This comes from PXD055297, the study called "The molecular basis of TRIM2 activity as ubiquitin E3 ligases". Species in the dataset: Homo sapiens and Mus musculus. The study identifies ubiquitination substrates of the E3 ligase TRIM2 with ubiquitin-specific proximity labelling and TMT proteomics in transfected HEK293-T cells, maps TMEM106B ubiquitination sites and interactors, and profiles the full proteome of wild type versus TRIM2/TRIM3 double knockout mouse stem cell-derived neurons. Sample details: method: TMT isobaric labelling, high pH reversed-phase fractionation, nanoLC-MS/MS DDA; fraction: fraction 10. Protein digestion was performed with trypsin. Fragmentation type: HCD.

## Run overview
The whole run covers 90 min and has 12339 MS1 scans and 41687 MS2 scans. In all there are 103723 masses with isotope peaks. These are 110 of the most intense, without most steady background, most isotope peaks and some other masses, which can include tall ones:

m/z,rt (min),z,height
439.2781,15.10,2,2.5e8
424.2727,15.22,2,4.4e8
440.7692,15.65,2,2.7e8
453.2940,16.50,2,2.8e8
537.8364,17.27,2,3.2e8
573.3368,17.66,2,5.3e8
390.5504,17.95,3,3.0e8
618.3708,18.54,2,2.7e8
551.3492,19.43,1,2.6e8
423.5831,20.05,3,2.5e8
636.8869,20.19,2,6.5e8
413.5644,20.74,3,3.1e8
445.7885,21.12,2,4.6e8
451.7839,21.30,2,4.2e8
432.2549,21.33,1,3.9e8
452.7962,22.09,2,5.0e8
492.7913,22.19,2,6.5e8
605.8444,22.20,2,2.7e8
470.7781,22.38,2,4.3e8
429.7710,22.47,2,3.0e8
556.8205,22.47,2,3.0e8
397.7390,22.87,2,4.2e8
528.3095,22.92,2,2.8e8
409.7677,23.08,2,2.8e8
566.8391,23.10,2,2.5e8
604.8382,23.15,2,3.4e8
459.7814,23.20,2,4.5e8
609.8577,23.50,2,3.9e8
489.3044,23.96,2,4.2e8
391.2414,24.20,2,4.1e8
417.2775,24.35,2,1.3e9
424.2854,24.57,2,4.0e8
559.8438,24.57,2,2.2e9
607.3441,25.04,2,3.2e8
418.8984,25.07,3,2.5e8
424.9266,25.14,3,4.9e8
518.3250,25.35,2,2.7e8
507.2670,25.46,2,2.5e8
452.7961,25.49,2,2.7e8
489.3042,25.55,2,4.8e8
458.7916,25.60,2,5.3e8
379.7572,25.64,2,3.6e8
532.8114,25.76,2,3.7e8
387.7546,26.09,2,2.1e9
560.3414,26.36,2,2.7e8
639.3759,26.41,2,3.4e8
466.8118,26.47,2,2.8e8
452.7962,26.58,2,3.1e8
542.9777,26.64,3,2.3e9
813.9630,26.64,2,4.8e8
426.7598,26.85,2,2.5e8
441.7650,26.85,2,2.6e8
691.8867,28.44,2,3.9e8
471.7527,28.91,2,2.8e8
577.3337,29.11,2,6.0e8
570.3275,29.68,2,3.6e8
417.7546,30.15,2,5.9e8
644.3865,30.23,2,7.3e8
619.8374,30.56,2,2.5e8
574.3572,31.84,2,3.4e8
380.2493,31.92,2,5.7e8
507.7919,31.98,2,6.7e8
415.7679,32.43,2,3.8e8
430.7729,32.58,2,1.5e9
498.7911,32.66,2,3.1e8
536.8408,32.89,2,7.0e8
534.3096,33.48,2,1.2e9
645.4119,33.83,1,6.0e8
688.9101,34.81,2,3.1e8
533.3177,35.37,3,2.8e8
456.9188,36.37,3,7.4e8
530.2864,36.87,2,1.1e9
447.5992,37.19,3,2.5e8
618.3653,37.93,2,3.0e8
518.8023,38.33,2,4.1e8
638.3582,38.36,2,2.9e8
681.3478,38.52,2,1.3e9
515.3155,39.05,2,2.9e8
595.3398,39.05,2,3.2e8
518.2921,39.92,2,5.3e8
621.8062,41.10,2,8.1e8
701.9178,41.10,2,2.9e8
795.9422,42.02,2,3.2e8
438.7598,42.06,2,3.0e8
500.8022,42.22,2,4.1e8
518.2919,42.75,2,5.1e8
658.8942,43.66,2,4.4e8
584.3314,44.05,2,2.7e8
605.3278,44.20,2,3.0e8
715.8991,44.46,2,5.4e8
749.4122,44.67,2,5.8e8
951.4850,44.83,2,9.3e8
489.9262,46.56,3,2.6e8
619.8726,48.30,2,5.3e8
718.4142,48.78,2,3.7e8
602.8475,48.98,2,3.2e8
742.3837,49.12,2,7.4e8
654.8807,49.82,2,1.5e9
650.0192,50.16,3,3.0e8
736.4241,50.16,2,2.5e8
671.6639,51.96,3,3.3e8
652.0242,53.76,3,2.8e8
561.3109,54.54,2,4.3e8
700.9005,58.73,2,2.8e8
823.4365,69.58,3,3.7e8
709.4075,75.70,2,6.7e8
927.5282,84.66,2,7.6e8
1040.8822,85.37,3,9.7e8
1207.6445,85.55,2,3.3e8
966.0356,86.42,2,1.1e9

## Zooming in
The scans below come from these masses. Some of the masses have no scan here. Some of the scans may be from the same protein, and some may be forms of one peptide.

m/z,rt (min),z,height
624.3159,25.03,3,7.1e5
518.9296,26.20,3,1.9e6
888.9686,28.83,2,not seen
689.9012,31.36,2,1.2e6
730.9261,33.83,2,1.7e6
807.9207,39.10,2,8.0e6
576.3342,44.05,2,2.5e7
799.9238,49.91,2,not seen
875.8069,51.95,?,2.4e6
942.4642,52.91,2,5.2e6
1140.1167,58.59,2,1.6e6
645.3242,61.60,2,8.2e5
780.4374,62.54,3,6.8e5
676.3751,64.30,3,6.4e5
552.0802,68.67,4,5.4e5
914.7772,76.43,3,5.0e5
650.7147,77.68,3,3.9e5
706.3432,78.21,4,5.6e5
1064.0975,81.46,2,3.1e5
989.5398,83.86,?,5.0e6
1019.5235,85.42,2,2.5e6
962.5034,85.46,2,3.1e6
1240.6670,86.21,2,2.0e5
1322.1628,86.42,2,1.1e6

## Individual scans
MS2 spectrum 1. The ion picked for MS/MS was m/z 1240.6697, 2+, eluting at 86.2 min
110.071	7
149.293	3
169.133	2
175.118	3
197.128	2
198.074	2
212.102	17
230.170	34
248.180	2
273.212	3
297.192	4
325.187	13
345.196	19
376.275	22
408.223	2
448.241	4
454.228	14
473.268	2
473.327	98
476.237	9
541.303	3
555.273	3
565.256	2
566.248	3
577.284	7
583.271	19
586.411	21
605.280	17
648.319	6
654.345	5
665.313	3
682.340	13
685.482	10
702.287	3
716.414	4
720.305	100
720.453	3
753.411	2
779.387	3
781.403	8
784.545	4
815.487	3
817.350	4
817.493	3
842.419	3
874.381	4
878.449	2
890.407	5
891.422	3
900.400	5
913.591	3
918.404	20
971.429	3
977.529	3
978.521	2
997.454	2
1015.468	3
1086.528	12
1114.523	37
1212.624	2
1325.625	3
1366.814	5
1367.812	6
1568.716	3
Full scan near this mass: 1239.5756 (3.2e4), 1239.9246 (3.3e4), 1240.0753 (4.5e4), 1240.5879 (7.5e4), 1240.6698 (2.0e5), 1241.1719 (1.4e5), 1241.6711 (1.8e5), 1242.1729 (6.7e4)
Peptide call: [+229.1629]-DMEDPTPVPNIEEVVLPK[+229.1629] - 0.99
Source protein: SWI/SNF complex subunit SMARCC1 (Smarcc1, P97496)
Peaks accounted for: int PV-28 (169.133); int PV (197.128); int PN (212.102); intact tag (230.170); int PNI (325.187); b1 (345.196); y1 (376.275); int PVPN (408.223); a2 (448.241); int PNIE (454.228); y2 (473.327); b2 (476.237); a3 (577.284); int PNIEE (583.271); y3 (586.411); b3 (605.280); int PNIEEV (682.340); y4 (685.482); b4 (720.305); y5 (784.545); a6 (890.407); b6-18 (900.400); y6 (913.591); b6 (918.404); b7-18 (997.454); b7 (1015.468); a8 (1086.528); b8 (1114.523); b10 (1325.625); y10 (1366.814); y10 M+1 (1367.812)

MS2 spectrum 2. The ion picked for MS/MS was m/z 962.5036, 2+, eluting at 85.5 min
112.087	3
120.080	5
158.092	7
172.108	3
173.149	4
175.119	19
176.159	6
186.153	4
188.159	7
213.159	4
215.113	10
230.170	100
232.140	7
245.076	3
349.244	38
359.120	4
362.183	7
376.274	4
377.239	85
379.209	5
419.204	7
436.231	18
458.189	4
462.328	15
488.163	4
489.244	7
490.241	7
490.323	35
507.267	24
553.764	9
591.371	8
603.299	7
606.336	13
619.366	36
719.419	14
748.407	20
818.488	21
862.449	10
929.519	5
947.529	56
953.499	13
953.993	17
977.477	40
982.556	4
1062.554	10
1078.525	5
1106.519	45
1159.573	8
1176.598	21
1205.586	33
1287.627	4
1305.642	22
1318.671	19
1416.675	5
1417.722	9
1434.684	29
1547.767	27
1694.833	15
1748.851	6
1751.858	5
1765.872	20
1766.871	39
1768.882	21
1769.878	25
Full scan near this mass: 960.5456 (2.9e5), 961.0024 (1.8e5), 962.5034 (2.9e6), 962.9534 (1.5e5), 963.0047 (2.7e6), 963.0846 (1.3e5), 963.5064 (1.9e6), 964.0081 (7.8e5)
Peptide call: [+229.1629]-FIEENDEVLVAGFGR - 0.99
Source protein: Small ribosomal subunit protein uS12 (Rps23, P62267)
Peaks accounted for: imm R-17 (112.087); imm F (120.080); y1-17 (158.092); y1 (175.119); int VL (213.159); y2-17 (215.113); intact tag (230.170); y2 (232.140); int DE (245.076); a1 (349.244); int END (359.120); y3-17 (362.183); b1 (377.239); y3 (379.209); y4-17 (419.204); y4 (436.231); int NDEV (458.189); a2 (462.328); int EEND (488.163); y5-17 (490.241); b2 (490.323); y5 (507.267); a3 (591.371); y6 (606.336); b3 (619.366); y7 (719.419); b4 (748.407); y8 (818.488); b5 (862.449); y9-18 (929.519); y9 (947.529); precursor-18^2 (953.499); precursor-17^2 (953.993); b6 (977.477); y10 (1062.554); a7 (1078.525); b7 (1106.519); y11-17 (1159.573); y11 (1176.598); b8 (1205.586); y12-18 (1287.627); y12 (1305.642); b9 (1318.671); y13-18 (1416.675); y13 (1434.684); y14 (1547.767)

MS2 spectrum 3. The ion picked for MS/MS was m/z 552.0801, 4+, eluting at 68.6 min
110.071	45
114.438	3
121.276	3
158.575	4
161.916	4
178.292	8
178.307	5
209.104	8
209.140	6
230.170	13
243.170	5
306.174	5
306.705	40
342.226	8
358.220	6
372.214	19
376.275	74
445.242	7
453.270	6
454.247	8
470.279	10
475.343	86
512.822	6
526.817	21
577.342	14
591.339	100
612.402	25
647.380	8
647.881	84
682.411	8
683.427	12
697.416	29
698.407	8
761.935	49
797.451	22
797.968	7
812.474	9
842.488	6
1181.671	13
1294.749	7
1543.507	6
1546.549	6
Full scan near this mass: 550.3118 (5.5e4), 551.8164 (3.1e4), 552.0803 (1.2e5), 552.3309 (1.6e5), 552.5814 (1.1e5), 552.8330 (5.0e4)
Peptide call: [+229.1629]-VREEVPLELVEAHVK[+229.1629] - 0.99
Source protein: SWI/SNF complex subunit SMARCC1 (Smarcc1, P97496)
Peaks accounted for: imm H (110.071); int AH (209.104); intact tag (230.170); b2^2 (243.170); y3^2 (306.705); y4^2 (342.226); b4^2 (372.214); y1 (376.275); int PLEL (453.270); b6^2 (470.279); y2 (475.343); y7^2 (512.822); b7^2 (526.817); y8^2 (577.342); b8^2 (591.339); y3 (612.402); b9^2 (647.881); y10^2 (682.411); b10^2 (697.416); b11^2 (761.935); b12^2 (797.451); y5 (812.474); b5 (842.488); b8 (1181.671); b9 (1294.749)

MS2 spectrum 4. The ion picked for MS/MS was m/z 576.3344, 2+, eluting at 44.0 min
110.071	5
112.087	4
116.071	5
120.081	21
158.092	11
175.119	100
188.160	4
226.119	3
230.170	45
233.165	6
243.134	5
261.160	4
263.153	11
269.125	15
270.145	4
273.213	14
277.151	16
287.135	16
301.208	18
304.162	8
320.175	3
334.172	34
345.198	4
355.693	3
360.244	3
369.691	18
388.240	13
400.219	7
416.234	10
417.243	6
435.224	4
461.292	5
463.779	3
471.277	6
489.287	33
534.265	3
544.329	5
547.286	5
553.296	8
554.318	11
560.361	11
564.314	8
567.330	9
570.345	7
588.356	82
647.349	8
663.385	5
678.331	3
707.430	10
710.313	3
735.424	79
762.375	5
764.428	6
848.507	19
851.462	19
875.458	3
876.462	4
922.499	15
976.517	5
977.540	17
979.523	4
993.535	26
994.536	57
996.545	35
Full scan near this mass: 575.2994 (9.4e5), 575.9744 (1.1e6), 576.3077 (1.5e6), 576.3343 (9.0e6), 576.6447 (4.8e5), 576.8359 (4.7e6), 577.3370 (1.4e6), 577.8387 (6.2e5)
Peptide call: [+229.1629]-ASTVFIER - 0.99
Source protein: Glutamine--tRNA ligase (Qars1, Q8BML9)
Peaks accounted for: imm R-17 (112.087); imm F (120.081); y1-17 (158.092); y1 (175.119); intact tag (230.170); int FI-28 (233.165); int IE (243.134); int FI (261.160); a1 (273.213); y2-17 (287.135); b1 (301.208); y2 (304.162); a2 (360.244); b2 (388.240); y3-17 (400.219); y3 (417.243); int STVF (435.224); a3 (461.292); b3-18 (471.277); b3 (489.287); y4-17 (547.286); a4 (560.361); y4 (564.314); precursor-18^2 (567.330); b4-18 (570.345); b4 (588.356); y5 (663.385); a5 (707.430); b5 (735.424); y6 (764.428); b6 (848.507); y7 (851.462)

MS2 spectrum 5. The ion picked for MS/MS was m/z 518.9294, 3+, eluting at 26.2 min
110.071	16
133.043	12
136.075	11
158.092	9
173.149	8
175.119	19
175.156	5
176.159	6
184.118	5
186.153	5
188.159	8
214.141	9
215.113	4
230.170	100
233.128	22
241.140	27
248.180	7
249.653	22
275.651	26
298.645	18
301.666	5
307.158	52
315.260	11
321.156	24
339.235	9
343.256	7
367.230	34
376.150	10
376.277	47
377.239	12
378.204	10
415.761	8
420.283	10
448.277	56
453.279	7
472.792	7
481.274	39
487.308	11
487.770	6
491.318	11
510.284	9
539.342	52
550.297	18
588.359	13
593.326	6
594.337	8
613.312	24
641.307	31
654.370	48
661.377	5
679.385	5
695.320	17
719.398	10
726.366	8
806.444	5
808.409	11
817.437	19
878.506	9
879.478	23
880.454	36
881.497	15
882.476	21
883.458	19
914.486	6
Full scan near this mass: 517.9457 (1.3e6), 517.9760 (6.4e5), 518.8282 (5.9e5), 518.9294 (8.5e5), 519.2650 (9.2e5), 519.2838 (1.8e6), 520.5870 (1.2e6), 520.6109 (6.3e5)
Peptide call: [+229.1629]-HNC[+57.0215]PYDYK[+229.1629] - 0.99
Source protein: AN1-type zinc finger protein 5 (Zfand5, O88878)
Peaks accounted for: imm H (110.071); imm C(cam) (133.043); imm Y (136.075); b1^2 (184.118); intact tag (230.170); b2^2 (241.140); b3^2 (321.156); a1 (339.235); b1 (367.230); int PYD (376.150); y1 (376.277); a2 (453.279); b2 (481.274); y2 (539.342); a3 (613.312); b3 (641.307); y3 (654.370); y4 (817.437); y5 (914.486)

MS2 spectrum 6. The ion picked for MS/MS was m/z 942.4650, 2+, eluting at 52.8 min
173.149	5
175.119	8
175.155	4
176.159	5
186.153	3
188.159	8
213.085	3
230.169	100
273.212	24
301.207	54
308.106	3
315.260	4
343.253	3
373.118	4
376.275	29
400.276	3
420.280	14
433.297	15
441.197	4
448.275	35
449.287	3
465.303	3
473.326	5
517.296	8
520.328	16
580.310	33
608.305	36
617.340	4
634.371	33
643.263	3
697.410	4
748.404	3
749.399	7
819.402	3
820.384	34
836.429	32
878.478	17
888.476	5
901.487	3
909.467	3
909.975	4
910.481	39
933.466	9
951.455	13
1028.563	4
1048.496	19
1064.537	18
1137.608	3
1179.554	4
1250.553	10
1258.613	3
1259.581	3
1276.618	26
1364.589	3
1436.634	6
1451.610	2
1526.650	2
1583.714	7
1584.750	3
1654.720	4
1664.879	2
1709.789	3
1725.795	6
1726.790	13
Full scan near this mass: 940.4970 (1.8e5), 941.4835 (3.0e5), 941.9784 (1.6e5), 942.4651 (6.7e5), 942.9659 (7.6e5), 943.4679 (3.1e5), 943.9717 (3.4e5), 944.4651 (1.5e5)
Peptide call: [+229.1629]-AFC[+57.0215]PDLDSDNSGK[+229.1629] - 0.99
Source protein: Zinc transporter ZIP6 (Slc39a6, Q8C145)
Peaks accounted for: int PD (213.085); intact tag (230.169); a1 (273.212); b1 (301.207); int FC[+57.0215] (308.106); int C[+57.0215]PD (373.118); y1 (376.275); a2 (420.280); y2 (433.297); int PDLD (441.197); b2 (448.275); y3 (520.328); a3 (580.310); b3 (608.305); y4-17 (617.340); y4 (634.371); y5 (749.399); y6-17 (819.402); b5 (820.384); y6 (836.429); b6 (933.466); y7 (951.455); b7 (1048.496); y8 (1064.537); b9 (1250.553); y10-18 (1258.613); y10-17 (1259.581); y10 (1276.618); b10 (1364.589); y12 (1583.714)

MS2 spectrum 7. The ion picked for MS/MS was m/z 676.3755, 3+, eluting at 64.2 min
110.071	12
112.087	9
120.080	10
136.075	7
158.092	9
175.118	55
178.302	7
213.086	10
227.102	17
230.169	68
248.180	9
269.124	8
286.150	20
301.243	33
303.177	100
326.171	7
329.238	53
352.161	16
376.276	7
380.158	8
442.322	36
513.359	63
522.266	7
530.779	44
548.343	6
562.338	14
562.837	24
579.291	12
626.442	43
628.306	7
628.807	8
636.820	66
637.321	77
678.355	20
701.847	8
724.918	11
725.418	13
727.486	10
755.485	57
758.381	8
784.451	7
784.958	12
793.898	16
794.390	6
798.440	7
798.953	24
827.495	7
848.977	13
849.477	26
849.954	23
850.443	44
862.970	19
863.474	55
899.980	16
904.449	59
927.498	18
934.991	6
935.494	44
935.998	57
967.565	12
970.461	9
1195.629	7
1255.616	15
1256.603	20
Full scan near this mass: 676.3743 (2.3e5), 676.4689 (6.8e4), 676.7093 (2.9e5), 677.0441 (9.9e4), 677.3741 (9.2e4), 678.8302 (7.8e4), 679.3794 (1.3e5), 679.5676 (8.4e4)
Peptide call: [+229.1629]-VIALEPDRPEVFEQR - 0.99
Source protein: Tetratricopeptide repeat domain 13 (Ttc13, A0A1L1SSC7)
Peaks accounted for: imm R-17 (112.087); imm F (120.080); y1-17 (158.092); y1 (175.118); int PD (213.086); int EP (227.102); intact tag (230.169); y2-17 (286.150); a1 (301.243); y2 (303.177); int PEV (326.171); b1 (329.238); b2 (442.322); b3 (513.359); y8-17^2 (522.266); y8^2 (530.779); b8^2 (562.338); y4 (579.291); b4 (626.442); y10-17^2 (628.306); y10-17^2 M+1 (628.807); y10^2 (636.820); y10^2 M+1 (637.321); y5 (678.355); b11^2 (724.918); b11^2 M+1 (725.418); a5 (727.486); b5 (755.485); b13^2 (862.970); y7 (904.449); b7 (967.565); y10-17 (1255.616)

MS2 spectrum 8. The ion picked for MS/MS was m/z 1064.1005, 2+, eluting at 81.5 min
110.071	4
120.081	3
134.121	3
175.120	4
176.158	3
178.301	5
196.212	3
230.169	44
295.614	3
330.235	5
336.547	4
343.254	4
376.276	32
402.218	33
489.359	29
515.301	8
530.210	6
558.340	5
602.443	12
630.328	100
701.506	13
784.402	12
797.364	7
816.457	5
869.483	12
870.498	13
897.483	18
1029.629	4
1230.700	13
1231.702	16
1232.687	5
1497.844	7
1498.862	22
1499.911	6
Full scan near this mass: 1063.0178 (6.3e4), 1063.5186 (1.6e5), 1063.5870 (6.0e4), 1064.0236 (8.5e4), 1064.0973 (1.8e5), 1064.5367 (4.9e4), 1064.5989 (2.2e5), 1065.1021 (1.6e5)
Peptide call: [+229.1629]-GDLDPGLPSTEDVILK[+229.1629] - 0.99
Source protein: ARF GTPase-activating protein GIT1 (GIT1, Q9Y2X7, Homo sapiens)
Peaks accounted for: intact tag (230.169); y1 (376.276); b2 (402.218); y2 (489.359); b3 (515.301); int PSTED (530.210); y3 (602.443); b4 (630.328); y4 (701.506); b6 (784.402); b7 (897.483)

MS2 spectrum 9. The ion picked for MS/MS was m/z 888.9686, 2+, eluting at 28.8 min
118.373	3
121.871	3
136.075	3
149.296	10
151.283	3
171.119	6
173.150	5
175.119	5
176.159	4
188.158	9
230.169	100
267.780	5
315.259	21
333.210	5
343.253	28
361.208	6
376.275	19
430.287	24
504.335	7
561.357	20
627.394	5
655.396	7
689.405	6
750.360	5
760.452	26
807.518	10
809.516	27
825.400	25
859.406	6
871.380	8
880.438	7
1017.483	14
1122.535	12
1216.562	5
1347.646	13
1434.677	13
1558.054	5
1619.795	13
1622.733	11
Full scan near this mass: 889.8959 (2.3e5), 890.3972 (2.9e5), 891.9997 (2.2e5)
Peptide call: [+229.1629]-ISPQSC[+57.0215]DAQGQK[+229.1629] - 0.99
Source protein: Calpain-7 (Capn7, Q9R1S8)
Peaks accounted for: intact tag (230.169); a1 (315.259); b1 (343.253); y1 (376.275); b2 (430.287); y2 (504.335); y3 (561.357); b4 (655.396); y4 (689.405); y5 (760.452); b7 (1017.483); y8 (1122.535); b9 (1216.562); y10 (1347.646); y11 (1434.677)

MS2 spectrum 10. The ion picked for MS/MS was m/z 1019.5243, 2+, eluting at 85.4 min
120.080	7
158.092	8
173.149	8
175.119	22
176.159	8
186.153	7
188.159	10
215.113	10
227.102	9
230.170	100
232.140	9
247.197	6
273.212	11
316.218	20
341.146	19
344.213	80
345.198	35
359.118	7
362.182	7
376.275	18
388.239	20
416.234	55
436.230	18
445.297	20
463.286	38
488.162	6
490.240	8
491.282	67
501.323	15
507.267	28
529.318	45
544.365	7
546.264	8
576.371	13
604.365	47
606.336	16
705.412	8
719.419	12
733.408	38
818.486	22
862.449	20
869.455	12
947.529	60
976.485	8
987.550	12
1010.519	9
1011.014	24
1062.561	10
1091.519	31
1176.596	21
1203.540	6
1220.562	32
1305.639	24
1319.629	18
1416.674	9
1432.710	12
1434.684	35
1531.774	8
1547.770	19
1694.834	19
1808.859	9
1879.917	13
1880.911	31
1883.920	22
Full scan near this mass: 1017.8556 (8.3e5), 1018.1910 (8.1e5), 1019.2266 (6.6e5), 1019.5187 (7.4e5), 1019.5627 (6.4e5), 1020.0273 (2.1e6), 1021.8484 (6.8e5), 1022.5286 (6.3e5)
Relative to scan 2, this peptide measures about 114.04 Da heavier. Recurring here: that scan's y7, y8, y9, y10, y11, y12, y13 and y14. Shifted by that mass: that scan's b1 to 491.282 (b2 here), b2 to 604.365 (b3 here), b3 to 733.408 (b4 here), b4 to 862.449 (b5 here), b5 to 976.485 (b6 here).
Peptide call: [+229.1629]-NFIEENDEVLVAGFGR - 0.99
Source protein: Small ribosomal subunit protein uS12 (Rps23, P62267)
Peaks accounted for: imm F (120.080); y1-17 (158.092); y1 (175.119); y2-17 (215.113); intact tag (230.170); y2 (232.140); a1 (316.218); b1 (344.213); int END (359.118); y3-17 (362.182); y4 (436.230); a2 (463.286); int EEND (488.162); y5-17 (490.240); b2 (491.282); y5 (507.267); a3 (576.371); b3 (604.365); y6 (606.336); a4 (705.412); y7 (719.419); b4 (733.408); y8 (818.486); b5 (862.449); y9 (947.529); b6 (976.485); precursor-18^2 (1010.519); precursor-17^2 (1011.014); y10 (1062.561); b7 (1091.519); y11 (1176.596); b8-17 (1203.540); b8 (1220.562); y12 (1305.639); b9 (1319.629); y13-18 (1416.674); b10 (1432.710); y13 (1434.684); b11 (1531.774); y14 (1547.770); y15 (1694.834)

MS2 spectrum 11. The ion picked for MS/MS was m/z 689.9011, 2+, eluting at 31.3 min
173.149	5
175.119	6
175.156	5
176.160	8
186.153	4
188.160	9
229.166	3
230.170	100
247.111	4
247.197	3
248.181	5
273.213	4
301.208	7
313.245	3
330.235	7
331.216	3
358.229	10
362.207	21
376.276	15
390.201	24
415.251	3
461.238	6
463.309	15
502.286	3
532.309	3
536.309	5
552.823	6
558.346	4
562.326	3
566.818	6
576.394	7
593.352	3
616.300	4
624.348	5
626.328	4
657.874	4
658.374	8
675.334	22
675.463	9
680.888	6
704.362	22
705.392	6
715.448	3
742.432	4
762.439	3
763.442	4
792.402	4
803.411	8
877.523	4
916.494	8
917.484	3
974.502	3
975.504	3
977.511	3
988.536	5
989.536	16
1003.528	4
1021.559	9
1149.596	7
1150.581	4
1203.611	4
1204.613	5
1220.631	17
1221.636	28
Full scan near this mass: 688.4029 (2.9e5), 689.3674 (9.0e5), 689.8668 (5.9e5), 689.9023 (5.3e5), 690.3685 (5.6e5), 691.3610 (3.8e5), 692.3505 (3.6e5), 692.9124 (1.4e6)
Peptide call: [+229.1629]-QGSSDVISK[+229.1629] - 0.99
Source protein: Constitutive coactivator of PPAR-gamma-like protein 2 (Fam120c, Q8C3F2)
Peaks accounted for: intact tag (230.170); a1 (330.235); b1 (358.229); y1 (376.276); b2 (415.251); y2 (463.309); b3 (502.286); y3 (576.394); y4 (675.463); b6 (803.411); y6 (877.523); b7 (916.494); b8 (1003.528)

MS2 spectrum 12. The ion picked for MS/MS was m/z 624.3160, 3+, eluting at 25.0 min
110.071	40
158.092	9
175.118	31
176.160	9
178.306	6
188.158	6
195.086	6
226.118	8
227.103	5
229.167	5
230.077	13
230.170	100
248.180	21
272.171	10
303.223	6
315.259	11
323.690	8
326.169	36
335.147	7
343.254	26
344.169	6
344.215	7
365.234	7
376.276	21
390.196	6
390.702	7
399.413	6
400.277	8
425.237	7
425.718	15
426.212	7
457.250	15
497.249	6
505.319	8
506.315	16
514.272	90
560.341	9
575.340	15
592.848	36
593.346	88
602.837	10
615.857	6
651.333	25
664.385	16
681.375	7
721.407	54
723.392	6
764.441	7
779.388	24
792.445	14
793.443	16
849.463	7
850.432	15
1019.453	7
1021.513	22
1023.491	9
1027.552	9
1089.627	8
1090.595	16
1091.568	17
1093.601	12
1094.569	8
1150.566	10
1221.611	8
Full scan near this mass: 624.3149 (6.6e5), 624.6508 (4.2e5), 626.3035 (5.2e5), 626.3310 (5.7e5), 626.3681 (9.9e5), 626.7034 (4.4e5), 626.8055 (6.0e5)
Peptide call: [+229.1629]-LYSAGAGGDAGAHGGPQR - 0.99
Source protein: Glutamate receptor ionotropic, kainate 5 (Grik5, Q61626)
Peaks accounted for: imm H (110.071); y1-17 (158.092); y1 (175.118); int HG (195.086); int PQ (226.118); int GGD (230.077); intact tag (230.170); a1 (315.259); y6^2 (326.169); b1 (343.254); y8^2 (390.196); y9^2 (425.718); y4 (457.250); y5-17 (497.249); b2 (506.315); y5 (514.272); b3-18 (575.340); b3 (593.346); y6 (651.333); b4 (664.385); b5 (721.407); y8 (779.388); b6 (792.445); b7 (849.463); y9 (850.432); b9 (1021.513)

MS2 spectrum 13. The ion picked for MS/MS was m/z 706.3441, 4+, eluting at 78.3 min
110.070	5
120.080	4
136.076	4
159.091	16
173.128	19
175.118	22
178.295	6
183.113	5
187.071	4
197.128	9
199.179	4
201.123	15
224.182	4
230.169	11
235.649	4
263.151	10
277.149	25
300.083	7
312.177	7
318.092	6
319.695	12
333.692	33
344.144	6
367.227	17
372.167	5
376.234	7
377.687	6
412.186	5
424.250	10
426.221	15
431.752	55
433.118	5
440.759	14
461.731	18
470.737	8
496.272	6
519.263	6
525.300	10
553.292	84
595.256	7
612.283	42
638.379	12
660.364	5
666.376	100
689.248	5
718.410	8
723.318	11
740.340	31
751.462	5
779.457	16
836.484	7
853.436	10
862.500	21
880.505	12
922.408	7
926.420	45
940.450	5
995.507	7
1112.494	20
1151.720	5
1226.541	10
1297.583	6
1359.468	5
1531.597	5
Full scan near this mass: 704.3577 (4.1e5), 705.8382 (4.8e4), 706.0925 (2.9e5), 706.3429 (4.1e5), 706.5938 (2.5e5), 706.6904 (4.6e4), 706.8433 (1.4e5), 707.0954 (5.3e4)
Peptide call: [+229.1629]-HGELITVLDDSDANWWQGENHR via the M+1 peak - 0.99
Source protein: Signal transducing adapter molecule 2 (Stam2, O88811)
Peaks accounted for: imm H (110.070); imm W (159.091); int TV-28 (173.128); y1 (175.118); int TV-18 (183.113); int GE (187.071); int TV (201.123); intact tag (230.169); b3^2 (277.149); int DDS-18 (300.083); y2 (312.177); int DDS (318.092); b4^2 (333.692); int LDD (344.144); b1 (367.227); int ANW (372.167); b2 (424.250); y3 (426.221); b6-18^2 (431.752); int DDSD (433.118); b6^2 (440.759); a3 (525.300); b3 (553.292); y5-17 (595.256); y5 (612.283); a4 (638.379); b4 (666.376); y6-17 (723.318); y6 (740.340); a5 (751.462); b5 (779.457); b6-18 (862.500); b6 (880.505); y7 (926.420); y8 (1112.494); y9 (1226.541); y10 (1297.583)

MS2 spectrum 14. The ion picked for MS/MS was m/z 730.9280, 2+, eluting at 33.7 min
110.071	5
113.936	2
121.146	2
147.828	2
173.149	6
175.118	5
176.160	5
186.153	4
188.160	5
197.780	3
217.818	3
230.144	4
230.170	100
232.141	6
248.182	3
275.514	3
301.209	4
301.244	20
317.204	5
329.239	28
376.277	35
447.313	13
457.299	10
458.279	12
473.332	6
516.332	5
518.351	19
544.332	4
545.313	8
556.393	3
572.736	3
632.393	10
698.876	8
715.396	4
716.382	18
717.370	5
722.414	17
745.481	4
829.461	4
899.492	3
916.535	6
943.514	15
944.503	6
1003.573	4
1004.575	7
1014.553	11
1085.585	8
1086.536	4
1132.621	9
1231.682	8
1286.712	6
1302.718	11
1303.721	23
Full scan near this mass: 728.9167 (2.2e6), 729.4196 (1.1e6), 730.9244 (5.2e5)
Peptide call: [+229.1629]-SEQAALNAAK[+229.1629] - 0.99
Source protein: Centrosomal protein of 164 kDa (CEP164, Q9UPV0, Homo sapiens)
Peaks accounted for: intact tag (230.170); b1 (317.204); y1 (376.277); y2 (447.313); y3 (518.351); y4 (632.393); b5 (716.382); precursor-17^2 (722.414); y5 (745.481); b6 (829.461); b7 (943.514); b8 (1014.553); b9 (1085.585)

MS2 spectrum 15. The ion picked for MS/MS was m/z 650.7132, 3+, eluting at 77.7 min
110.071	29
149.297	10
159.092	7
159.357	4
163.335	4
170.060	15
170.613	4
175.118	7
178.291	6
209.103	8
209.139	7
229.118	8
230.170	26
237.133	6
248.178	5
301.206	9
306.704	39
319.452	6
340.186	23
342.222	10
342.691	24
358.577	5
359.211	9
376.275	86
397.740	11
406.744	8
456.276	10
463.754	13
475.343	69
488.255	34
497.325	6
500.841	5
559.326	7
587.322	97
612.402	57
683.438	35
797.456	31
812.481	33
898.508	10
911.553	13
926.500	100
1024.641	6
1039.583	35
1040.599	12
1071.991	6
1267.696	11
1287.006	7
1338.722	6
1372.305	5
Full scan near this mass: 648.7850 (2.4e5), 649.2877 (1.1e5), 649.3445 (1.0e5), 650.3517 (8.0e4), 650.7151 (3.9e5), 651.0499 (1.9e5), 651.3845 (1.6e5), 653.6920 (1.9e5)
Relative to scan 3, this peptide measures about 255.17 Da lighter. The peaks in common include scan 3's y1, y2, y3, y3^2, y4^2 and y5. Shifted by that mass: scan 3's b5 to 587.322 (b3 here), b8 to 926.500 (b6 here), b9 to 1039.583 (b7 here).
Peptide call: [+229.1629]-EEVPLELVEAHVK[+229.1629] - 0.99
Source protein: SWI/SNF complex subunit SMARCC1 (Smarcc1, P97496)
Peaks accounted for: imm H (110.071); int AH (209.103); int HV-28 (209.139); int EV (229.118); intact tag (230.170); int HV (237.133); y3^2 (306.704); int PLE (340.186); y4^2 (342.222); b1 (359.211); y1 (376.275); y5-18^2 (397.740); y5^2 (406.744); y6^2 (456.276); y2 (475.343); b2 (488.255); a3 (559.326); b3 (587.322); y3 (612.402); y4 (683.438); b5 (797.456); y5 (812.481); a6 (898.508); y6 (911.553); b6 (926.500); y7 (1024.641); b7 (1039.583); b9 (1267.696); b10 (1338.722)

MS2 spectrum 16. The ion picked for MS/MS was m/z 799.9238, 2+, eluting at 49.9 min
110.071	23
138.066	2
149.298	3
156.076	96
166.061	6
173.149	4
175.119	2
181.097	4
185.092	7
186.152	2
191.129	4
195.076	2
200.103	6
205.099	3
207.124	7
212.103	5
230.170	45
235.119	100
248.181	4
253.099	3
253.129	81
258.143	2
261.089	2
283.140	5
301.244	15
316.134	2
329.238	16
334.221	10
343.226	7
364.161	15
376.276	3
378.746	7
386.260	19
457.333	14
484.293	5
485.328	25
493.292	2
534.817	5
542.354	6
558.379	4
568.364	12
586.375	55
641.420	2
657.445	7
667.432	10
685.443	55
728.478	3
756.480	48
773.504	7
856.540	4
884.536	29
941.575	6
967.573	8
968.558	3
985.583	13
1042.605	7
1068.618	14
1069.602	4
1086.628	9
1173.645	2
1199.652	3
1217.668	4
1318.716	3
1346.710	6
Peptide call: [+229.1629]-VGVTVAQTTMEPH - 0.99
Source protein: Glutamine--tRNA ligase (Qars1, Q8BML9)
Peaks accounted for: imm H (110.071); y1-18 (138.066); y1 (156.076); int AQ (200.103); intact tag (230.170); y2-18 (235.119); y2 (253.129); int GVT (258.143); int ME (261.089); a1 (301.244); b1 (329.238); y3-18 (364.161); b2 (386.260); a3 (457.333); b3 (485.328); a4 (558.379); b4-18 (568.364); b4 (586.375); a5 (657.445); b5-18 (667.432); b5 (685.443); b6 (756.480); a7 (856.540); b7 (884.536); b8-18 (967.573); b8-17 (968.558); b8 (985.583); b9-18 (1068.618); b9-17 (1069.602); b9 (1086.628); b10-18 (1199.652); b10 (1217.668); a11 (1318.716); b11 (1346.710)

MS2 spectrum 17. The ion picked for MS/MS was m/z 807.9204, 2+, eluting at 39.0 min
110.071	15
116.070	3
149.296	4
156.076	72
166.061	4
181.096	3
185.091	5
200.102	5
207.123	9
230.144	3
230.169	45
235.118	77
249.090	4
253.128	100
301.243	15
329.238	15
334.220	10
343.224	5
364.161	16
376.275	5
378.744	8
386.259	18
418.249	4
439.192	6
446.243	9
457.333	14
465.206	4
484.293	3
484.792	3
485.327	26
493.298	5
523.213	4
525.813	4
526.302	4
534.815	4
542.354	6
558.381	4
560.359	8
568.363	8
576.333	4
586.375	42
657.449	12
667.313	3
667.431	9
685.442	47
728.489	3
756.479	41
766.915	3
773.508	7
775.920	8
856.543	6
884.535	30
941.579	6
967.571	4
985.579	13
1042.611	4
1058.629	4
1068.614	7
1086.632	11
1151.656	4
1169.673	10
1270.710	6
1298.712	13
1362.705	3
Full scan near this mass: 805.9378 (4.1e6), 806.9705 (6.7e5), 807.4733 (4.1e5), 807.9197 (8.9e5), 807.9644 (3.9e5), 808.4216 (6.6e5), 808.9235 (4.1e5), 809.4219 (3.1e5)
Relative to scan 16, the neutral mass is about 15.99 Da heavier. Recurring here: scan 16's b4, b5, b6, b7, b8, b9, y1 and y2. Moved by the same mass: scan 16's b11 to 1362.705.
Peptide call: [+229.1629]-VGVTVAQTTM[+15.9949]EPH - 0.99
Source protein: Glutamine--tRNA ligase (Qars1, Q8BML9)
Peaks accounted for: imm H (110.071); y1 (156.076); int AQ (200.102); intact tag (230.169); y2-18 (235.118); int TM[+15.9949] (249.090); y2 (253.128); a1 (301.243); b1 (329.238); y3-18 (364.161); b2 (386.259); a3 (457.333); y4-64 (465.206); b3 (485.327); a4 (558.381); b4-18 (568.363); b4 (586.375); a5 (657.449); b5-18 (667.431); b5 (685.442); a6 (728.489); b6 (756.479); precursor-64^2 (775.920); a7 (856.543); b7 (884.535); b8-18 (967.571); b8 (985.579); b9-18 (1068.614); b9 (1086.632); b10-64 (1169.673); b11-64 (1298.712); b11 (1362.705)

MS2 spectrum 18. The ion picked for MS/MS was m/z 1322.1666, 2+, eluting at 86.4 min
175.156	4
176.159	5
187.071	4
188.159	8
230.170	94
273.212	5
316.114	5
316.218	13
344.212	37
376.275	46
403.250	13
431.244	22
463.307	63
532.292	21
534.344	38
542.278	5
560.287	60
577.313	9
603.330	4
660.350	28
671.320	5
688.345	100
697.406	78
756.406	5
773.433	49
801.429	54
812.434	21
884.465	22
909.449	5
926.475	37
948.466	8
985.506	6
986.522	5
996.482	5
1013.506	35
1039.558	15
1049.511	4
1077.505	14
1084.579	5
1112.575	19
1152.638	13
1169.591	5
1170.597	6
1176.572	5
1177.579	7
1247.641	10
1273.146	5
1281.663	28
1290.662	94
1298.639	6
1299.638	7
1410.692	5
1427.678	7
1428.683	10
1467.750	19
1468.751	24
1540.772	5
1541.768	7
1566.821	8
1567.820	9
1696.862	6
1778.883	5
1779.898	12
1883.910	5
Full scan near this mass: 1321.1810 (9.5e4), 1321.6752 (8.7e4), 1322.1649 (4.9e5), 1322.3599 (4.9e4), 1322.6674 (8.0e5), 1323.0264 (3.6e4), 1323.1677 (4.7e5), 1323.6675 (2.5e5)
Peptide call: [+229.1629]-NSEQIM[+15.9949]EVGEELINDYASK[+229.1629] - 0.99
Source protein: ER membrane protein complex subunit 2 (Emc2, Q9CRD2)
Peaks accounted for: int GE (187.071); intact tag (230.170); int GEE (316.114); a1 (316.218); b1 (344.212); y1 (376.275); a2 (403.250); b2 (431.244); y2 (463.307); a3 (532.292); y3 (534.344); b3-18 (542.278); b3 (560.287); a4 (660.350); b4-17 (671.320); b4 (688.345); y4 (697.406); a5 (773.433); b5 (801.429); y5 (812.434); b6-64 (884.465); y6-17 (909.449); y6 (926.475); b6 (948.466); b7-64 (1013.506); y7 (1039.558); a7 (1049.511); b7 (1077.505); b8-64 (1112.575); y8 (1152.638); b9-64 (1169.591); b9-64 M+1 (1170.597); b8 (1176.572); b8 M+1 (1177.579); b10-64 (1298.639); b10-64 M+1 (1299.638); b11-64 (1427.678); b11-64 M+1 (1428.683); y11 (1467.750); y11 M+1 (1468.751); b12-64 (1540.772); b12-64 M+1 (1541.768); y12 (1566.821); y12 M+1 (1567.820)

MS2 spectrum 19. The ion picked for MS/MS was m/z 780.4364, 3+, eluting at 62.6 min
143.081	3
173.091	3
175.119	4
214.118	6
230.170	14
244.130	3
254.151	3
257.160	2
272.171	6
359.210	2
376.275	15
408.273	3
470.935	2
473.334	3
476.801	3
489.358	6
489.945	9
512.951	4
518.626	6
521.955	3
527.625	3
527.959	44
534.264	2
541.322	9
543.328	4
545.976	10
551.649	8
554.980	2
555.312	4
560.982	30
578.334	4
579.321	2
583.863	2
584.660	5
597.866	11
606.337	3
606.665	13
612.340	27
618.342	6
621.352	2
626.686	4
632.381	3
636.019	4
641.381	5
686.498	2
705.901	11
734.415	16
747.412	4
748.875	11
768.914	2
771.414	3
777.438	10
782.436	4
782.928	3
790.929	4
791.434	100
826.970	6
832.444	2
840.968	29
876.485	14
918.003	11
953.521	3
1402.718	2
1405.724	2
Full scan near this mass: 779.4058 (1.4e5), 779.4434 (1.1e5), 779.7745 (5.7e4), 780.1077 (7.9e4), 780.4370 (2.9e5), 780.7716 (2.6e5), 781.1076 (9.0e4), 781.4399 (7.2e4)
Peptide call: [+229.1629]-K[+229.1629]VEHEISEGNVATAAAAAL - 0.99
Source protein: SWI/SNF complex subunit SMARCC1 (Smarcc1, P97496)
Peaks accounted for: int AA (143.081); int AT (173.091); int NV (214.118); intact tag (230.170); int ATA (244.130); b3^2 (408.273); b4^2 (476.801); b5^2 (541.322); b6^2 (597.866); b7-18^2 (632.381); b7^2 (641.381); b2 (686.498); b8^2 (705.901); b9^2 (734.415); b10^2 (791.434); b11^2 (840.968); b12^2 (876.485); b13-18^2 (918.003); b14-18^2 (953.521)

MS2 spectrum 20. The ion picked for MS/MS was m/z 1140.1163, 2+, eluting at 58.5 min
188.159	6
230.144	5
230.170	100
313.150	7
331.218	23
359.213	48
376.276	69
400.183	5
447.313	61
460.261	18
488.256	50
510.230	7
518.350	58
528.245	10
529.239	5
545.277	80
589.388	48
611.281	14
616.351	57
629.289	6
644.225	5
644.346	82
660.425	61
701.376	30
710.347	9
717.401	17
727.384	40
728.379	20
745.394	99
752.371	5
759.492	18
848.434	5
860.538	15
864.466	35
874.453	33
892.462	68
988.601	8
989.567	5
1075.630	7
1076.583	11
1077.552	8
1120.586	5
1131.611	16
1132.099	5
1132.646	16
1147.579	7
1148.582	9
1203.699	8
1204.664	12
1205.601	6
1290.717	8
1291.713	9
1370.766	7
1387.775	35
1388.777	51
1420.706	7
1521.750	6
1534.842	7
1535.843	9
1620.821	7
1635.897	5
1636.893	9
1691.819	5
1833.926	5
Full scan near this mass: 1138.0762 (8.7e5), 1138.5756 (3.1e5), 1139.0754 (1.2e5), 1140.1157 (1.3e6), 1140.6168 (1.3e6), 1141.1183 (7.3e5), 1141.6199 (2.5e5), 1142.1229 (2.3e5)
Peptide call: [+229.1629]-EEGVTFPSAGSQTVAAAAK[+229.1629] - 0.99
Source protein: Signal transducing adapter molecule 2 (Stam2, O88811)
Peaks accounted for: intact tag (230.170); int PSAG (313.150); a1 (331.218); b1 (359.213); y1 (376.276); int PSAGS (400.183); y2 (447.313); a2 (460.261); b2 (488.256); y3 (518.350); int PSAGSQ (528.245); b3 (545.277); y4 (589.388); a4 (616.351); b4 (644.346); y5 (660.425); a5 (717.401); b5-18 (727.384); b5 (745.394); y6 (759.492); y7 (860.538); a6 (864.466); b6-18 (874.453); b6 (892.462); y8 (988.601); y9 (1075.630); precursor-17^2 (1131.611); y10 (1132.646); b9 (1147.579); b9 M+1 (1148.582); y11 (1203.699); y12 (1290.717); y12 M+1 (1291.713); y13 (1387.775); y13 M+1 (1388.777); y14 (1534.842); y14 M+1 (1535.843); y15 (1635.897); y15 M+1 (1636.893)

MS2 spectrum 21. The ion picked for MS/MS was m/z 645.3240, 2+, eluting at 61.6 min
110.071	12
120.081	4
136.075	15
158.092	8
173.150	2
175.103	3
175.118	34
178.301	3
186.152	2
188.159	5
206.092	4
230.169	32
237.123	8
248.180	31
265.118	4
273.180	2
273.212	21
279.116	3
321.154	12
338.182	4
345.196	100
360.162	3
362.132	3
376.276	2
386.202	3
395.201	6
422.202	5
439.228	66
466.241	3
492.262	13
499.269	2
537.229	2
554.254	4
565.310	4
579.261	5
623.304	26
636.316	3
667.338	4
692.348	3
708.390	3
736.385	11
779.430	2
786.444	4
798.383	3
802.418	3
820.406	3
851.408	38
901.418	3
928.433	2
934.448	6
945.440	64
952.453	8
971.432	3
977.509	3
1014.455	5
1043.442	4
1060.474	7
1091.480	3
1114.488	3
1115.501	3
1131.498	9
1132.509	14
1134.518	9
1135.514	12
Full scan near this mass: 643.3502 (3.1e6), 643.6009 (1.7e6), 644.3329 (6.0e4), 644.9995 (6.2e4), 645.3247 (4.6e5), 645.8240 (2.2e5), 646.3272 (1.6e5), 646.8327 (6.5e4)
Peptide call: [+229.1629]-N[+0.9840]FMIDTYR - 0.99
Source protein: SWI/SNF complex subunit SMARCC1 (Smarcc1, P97496) (or a close relative)
Peaks accounted for: imm F (120.081); imm Y (136.075); y1-17 (158.092); y1 (175.118); intact tag (230.169); int TY-28 (237.123); int TY (265.118); int FM (279.116); y2-17 (321.154); y2 (338.182); b1 (345.196); y3-17 (422.202); y3 (439.228); b2 (492.262); y4-17 (537.229); y4 (554.254); b3 (623.304); precursor-18^2 (636.316); y5 (667.338); a4 (708.390); b4 (736.385); y6 (798.383); b5 (851.408); b6-18 (934.448); y7 (945.440); b6 (952.453)

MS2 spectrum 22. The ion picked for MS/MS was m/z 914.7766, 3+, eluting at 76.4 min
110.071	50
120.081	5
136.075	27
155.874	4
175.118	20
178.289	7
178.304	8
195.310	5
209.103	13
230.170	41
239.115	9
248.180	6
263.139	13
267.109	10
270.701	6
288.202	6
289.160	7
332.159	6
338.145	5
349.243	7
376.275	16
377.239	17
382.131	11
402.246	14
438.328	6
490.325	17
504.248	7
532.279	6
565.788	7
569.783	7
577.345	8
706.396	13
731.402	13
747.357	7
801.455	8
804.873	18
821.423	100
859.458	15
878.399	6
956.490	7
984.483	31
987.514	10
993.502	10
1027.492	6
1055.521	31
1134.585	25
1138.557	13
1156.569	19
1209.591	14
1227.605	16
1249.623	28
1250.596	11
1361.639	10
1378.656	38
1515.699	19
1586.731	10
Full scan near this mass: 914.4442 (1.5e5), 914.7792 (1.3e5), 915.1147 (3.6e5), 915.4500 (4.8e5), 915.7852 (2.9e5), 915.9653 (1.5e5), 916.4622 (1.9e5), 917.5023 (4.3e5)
Peptide call: [+229.1629]-FISEDYATAHEDFQQSLELNR - 0.99
Source protein: Tetratricopeptide repeat domain 13 (Ttc13, A0A1L1SSC7)
Peaks accounted for: imm H (110.071); imm F (120.081); imm Y (136.075); y1 (175.118); int AH (209.103); intact tag (230.170); int HE-28 (239.115); int HE (267.109); y2 (289.160); int AHE (338.145); a1 (349.243); b1 (377.239); int HED (382.131); y3 (402.246); b2 (490.325); b3 (577.345); b4 (706.396); y6 (731.402); b11^2 (747.357); b12^2 (804.873); b5 (821.423); y7 (859.458); b13^2 (878.399); a6 (956.490); b6 (984.483); y8 (987.514); b7 (1055.521); y9 (1134.585); b8-18 (1138.557); b8 (1156.569); b9-18 (1209.591); b9 (1227.605); y10 (1249.623); y11-17 (1361.639); y11 (1378.656); y12 (1515.699); y13 (1586.731)

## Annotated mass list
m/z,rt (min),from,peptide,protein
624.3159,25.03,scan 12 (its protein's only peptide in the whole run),[+229.1629]-LYSAGAGGDAGAHGGPQR,Grik5 (rests on one peptide)
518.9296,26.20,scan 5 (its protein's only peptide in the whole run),[+229.1629]-HNC[+57.0215]PYDYK[+229.1629],Zfand5 (rests on one peptide)
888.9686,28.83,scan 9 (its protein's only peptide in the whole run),[+229.1629]-ISPQSC[+57.0215]DAQGQK[+229.1629],Capn7 (rests on one peptide)
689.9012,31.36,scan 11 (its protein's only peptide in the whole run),[+229.1629]-QGSSDVISK[+229.1629],Fam120c (rests on one peptide)
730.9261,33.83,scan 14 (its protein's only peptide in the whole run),[+229.1629]-SEQAALNAAK[+229.1629],CEP164 (rests on one peptide)
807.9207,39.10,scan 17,[+229.1629]-VGVTVAQTTM[+15.9949]EPH,Qars1
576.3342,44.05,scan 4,[+229.1629]-ASTVFIER,Qars1
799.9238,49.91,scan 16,[+229.1629]-VGVTVAQTTMEPH,Qars1
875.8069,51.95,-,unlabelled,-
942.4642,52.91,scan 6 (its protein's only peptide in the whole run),[+229.1629]-AFC[+57.0215]PDLDSDNSGK[+229.1629],Slc39a6 (rests on one peptide)
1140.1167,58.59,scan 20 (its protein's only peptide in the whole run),[+229.1629]-EEGVTFPSAGSQTVAAAAK[+229.1629],Stam2 (rests on one peptide)
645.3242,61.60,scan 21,[+229.1629]-N[+0.9840]FMIDTYR,Smarcc1 (or a close relative)
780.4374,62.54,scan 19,[+229.1629]-K[+229.1629]VEHEISEGNVATAAAAAL,Smarcc1
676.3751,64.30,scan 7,[+229.1629]-VIALEPDRPEVFEQR,Ttc13
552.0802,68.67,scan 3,[+229.1629]-VREEVPLELVEAHVK[+229.1629],Smarcc1
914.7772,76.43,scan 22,[+229.1629]-FISEDYATAHEDFQQSLELNR,Ttc13
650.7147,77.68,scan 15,[+229.1629]-EEVPLELVEAHVK[+229.1629],Smarcc1
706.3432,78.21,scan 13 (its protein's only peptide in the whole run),[+229.1629]-HGELITVLDDSDANWWQGENHR via the M+1 peak,Stam2 (rests on one peptide)
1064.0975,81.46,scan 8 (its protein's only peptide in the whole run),[+229.1629]-GDLDPGLPSTEDVILK[+229.1629],GIT1 (rests on one peptide)
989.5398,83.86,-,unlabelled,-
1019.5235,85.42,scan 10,[+229.1629]-NFIEENDEVLVAGFGR,Rps23
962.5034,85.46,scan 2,[+229.1629]-FIEENDEVLVAGFGR,Rps23
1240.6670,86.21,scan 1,[+229.1629]-DMEDPTPVPNIEEVVLPK[+229.1629],Smarcc1
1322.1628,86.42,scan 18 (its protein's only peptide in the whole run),[+229.1629]-NSEQIM[+15.9949]EVGEELINDYASK[+229.1629],Emc2 (rests on one peptide)

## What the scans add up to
- Scans 1, 3, 15, 19 and 21: 5 peptides of SWI/SNF complex subunit SMARCC1 (Smarcc1, P97496). These scans cover residues 369-386, 491-498, 724-738 and 855-873 of its 1104 residues. 1 of the peptides could also come from a close relative.
- Scans 2 and 10: 2 peptides of Small ribosomal subunit protein uS12 (Rps23, P62267). These scans cover residues 92-107 of its 143 residues.
- Scans 4, 16 and 17: 2 peptides of Glutamine--tRNA ligase (Qars1, Q8BML9). These scans cover residues 539-551 and 609-616 of its 775 residues.
- Scans 7 and 22: 2 peptides of Tetratricopeptide repeat domain 13 (Ttc13, A0A1L1SSC7). These scans cover residues 193-207 and 245-265 of its 844 residues.
- Scans 13 and 20: 2 peptides of Signal transducing adapter molecule 2 (Stam2, O88811). These scans cover residues 138-156 and 225-246 of its 523 residues.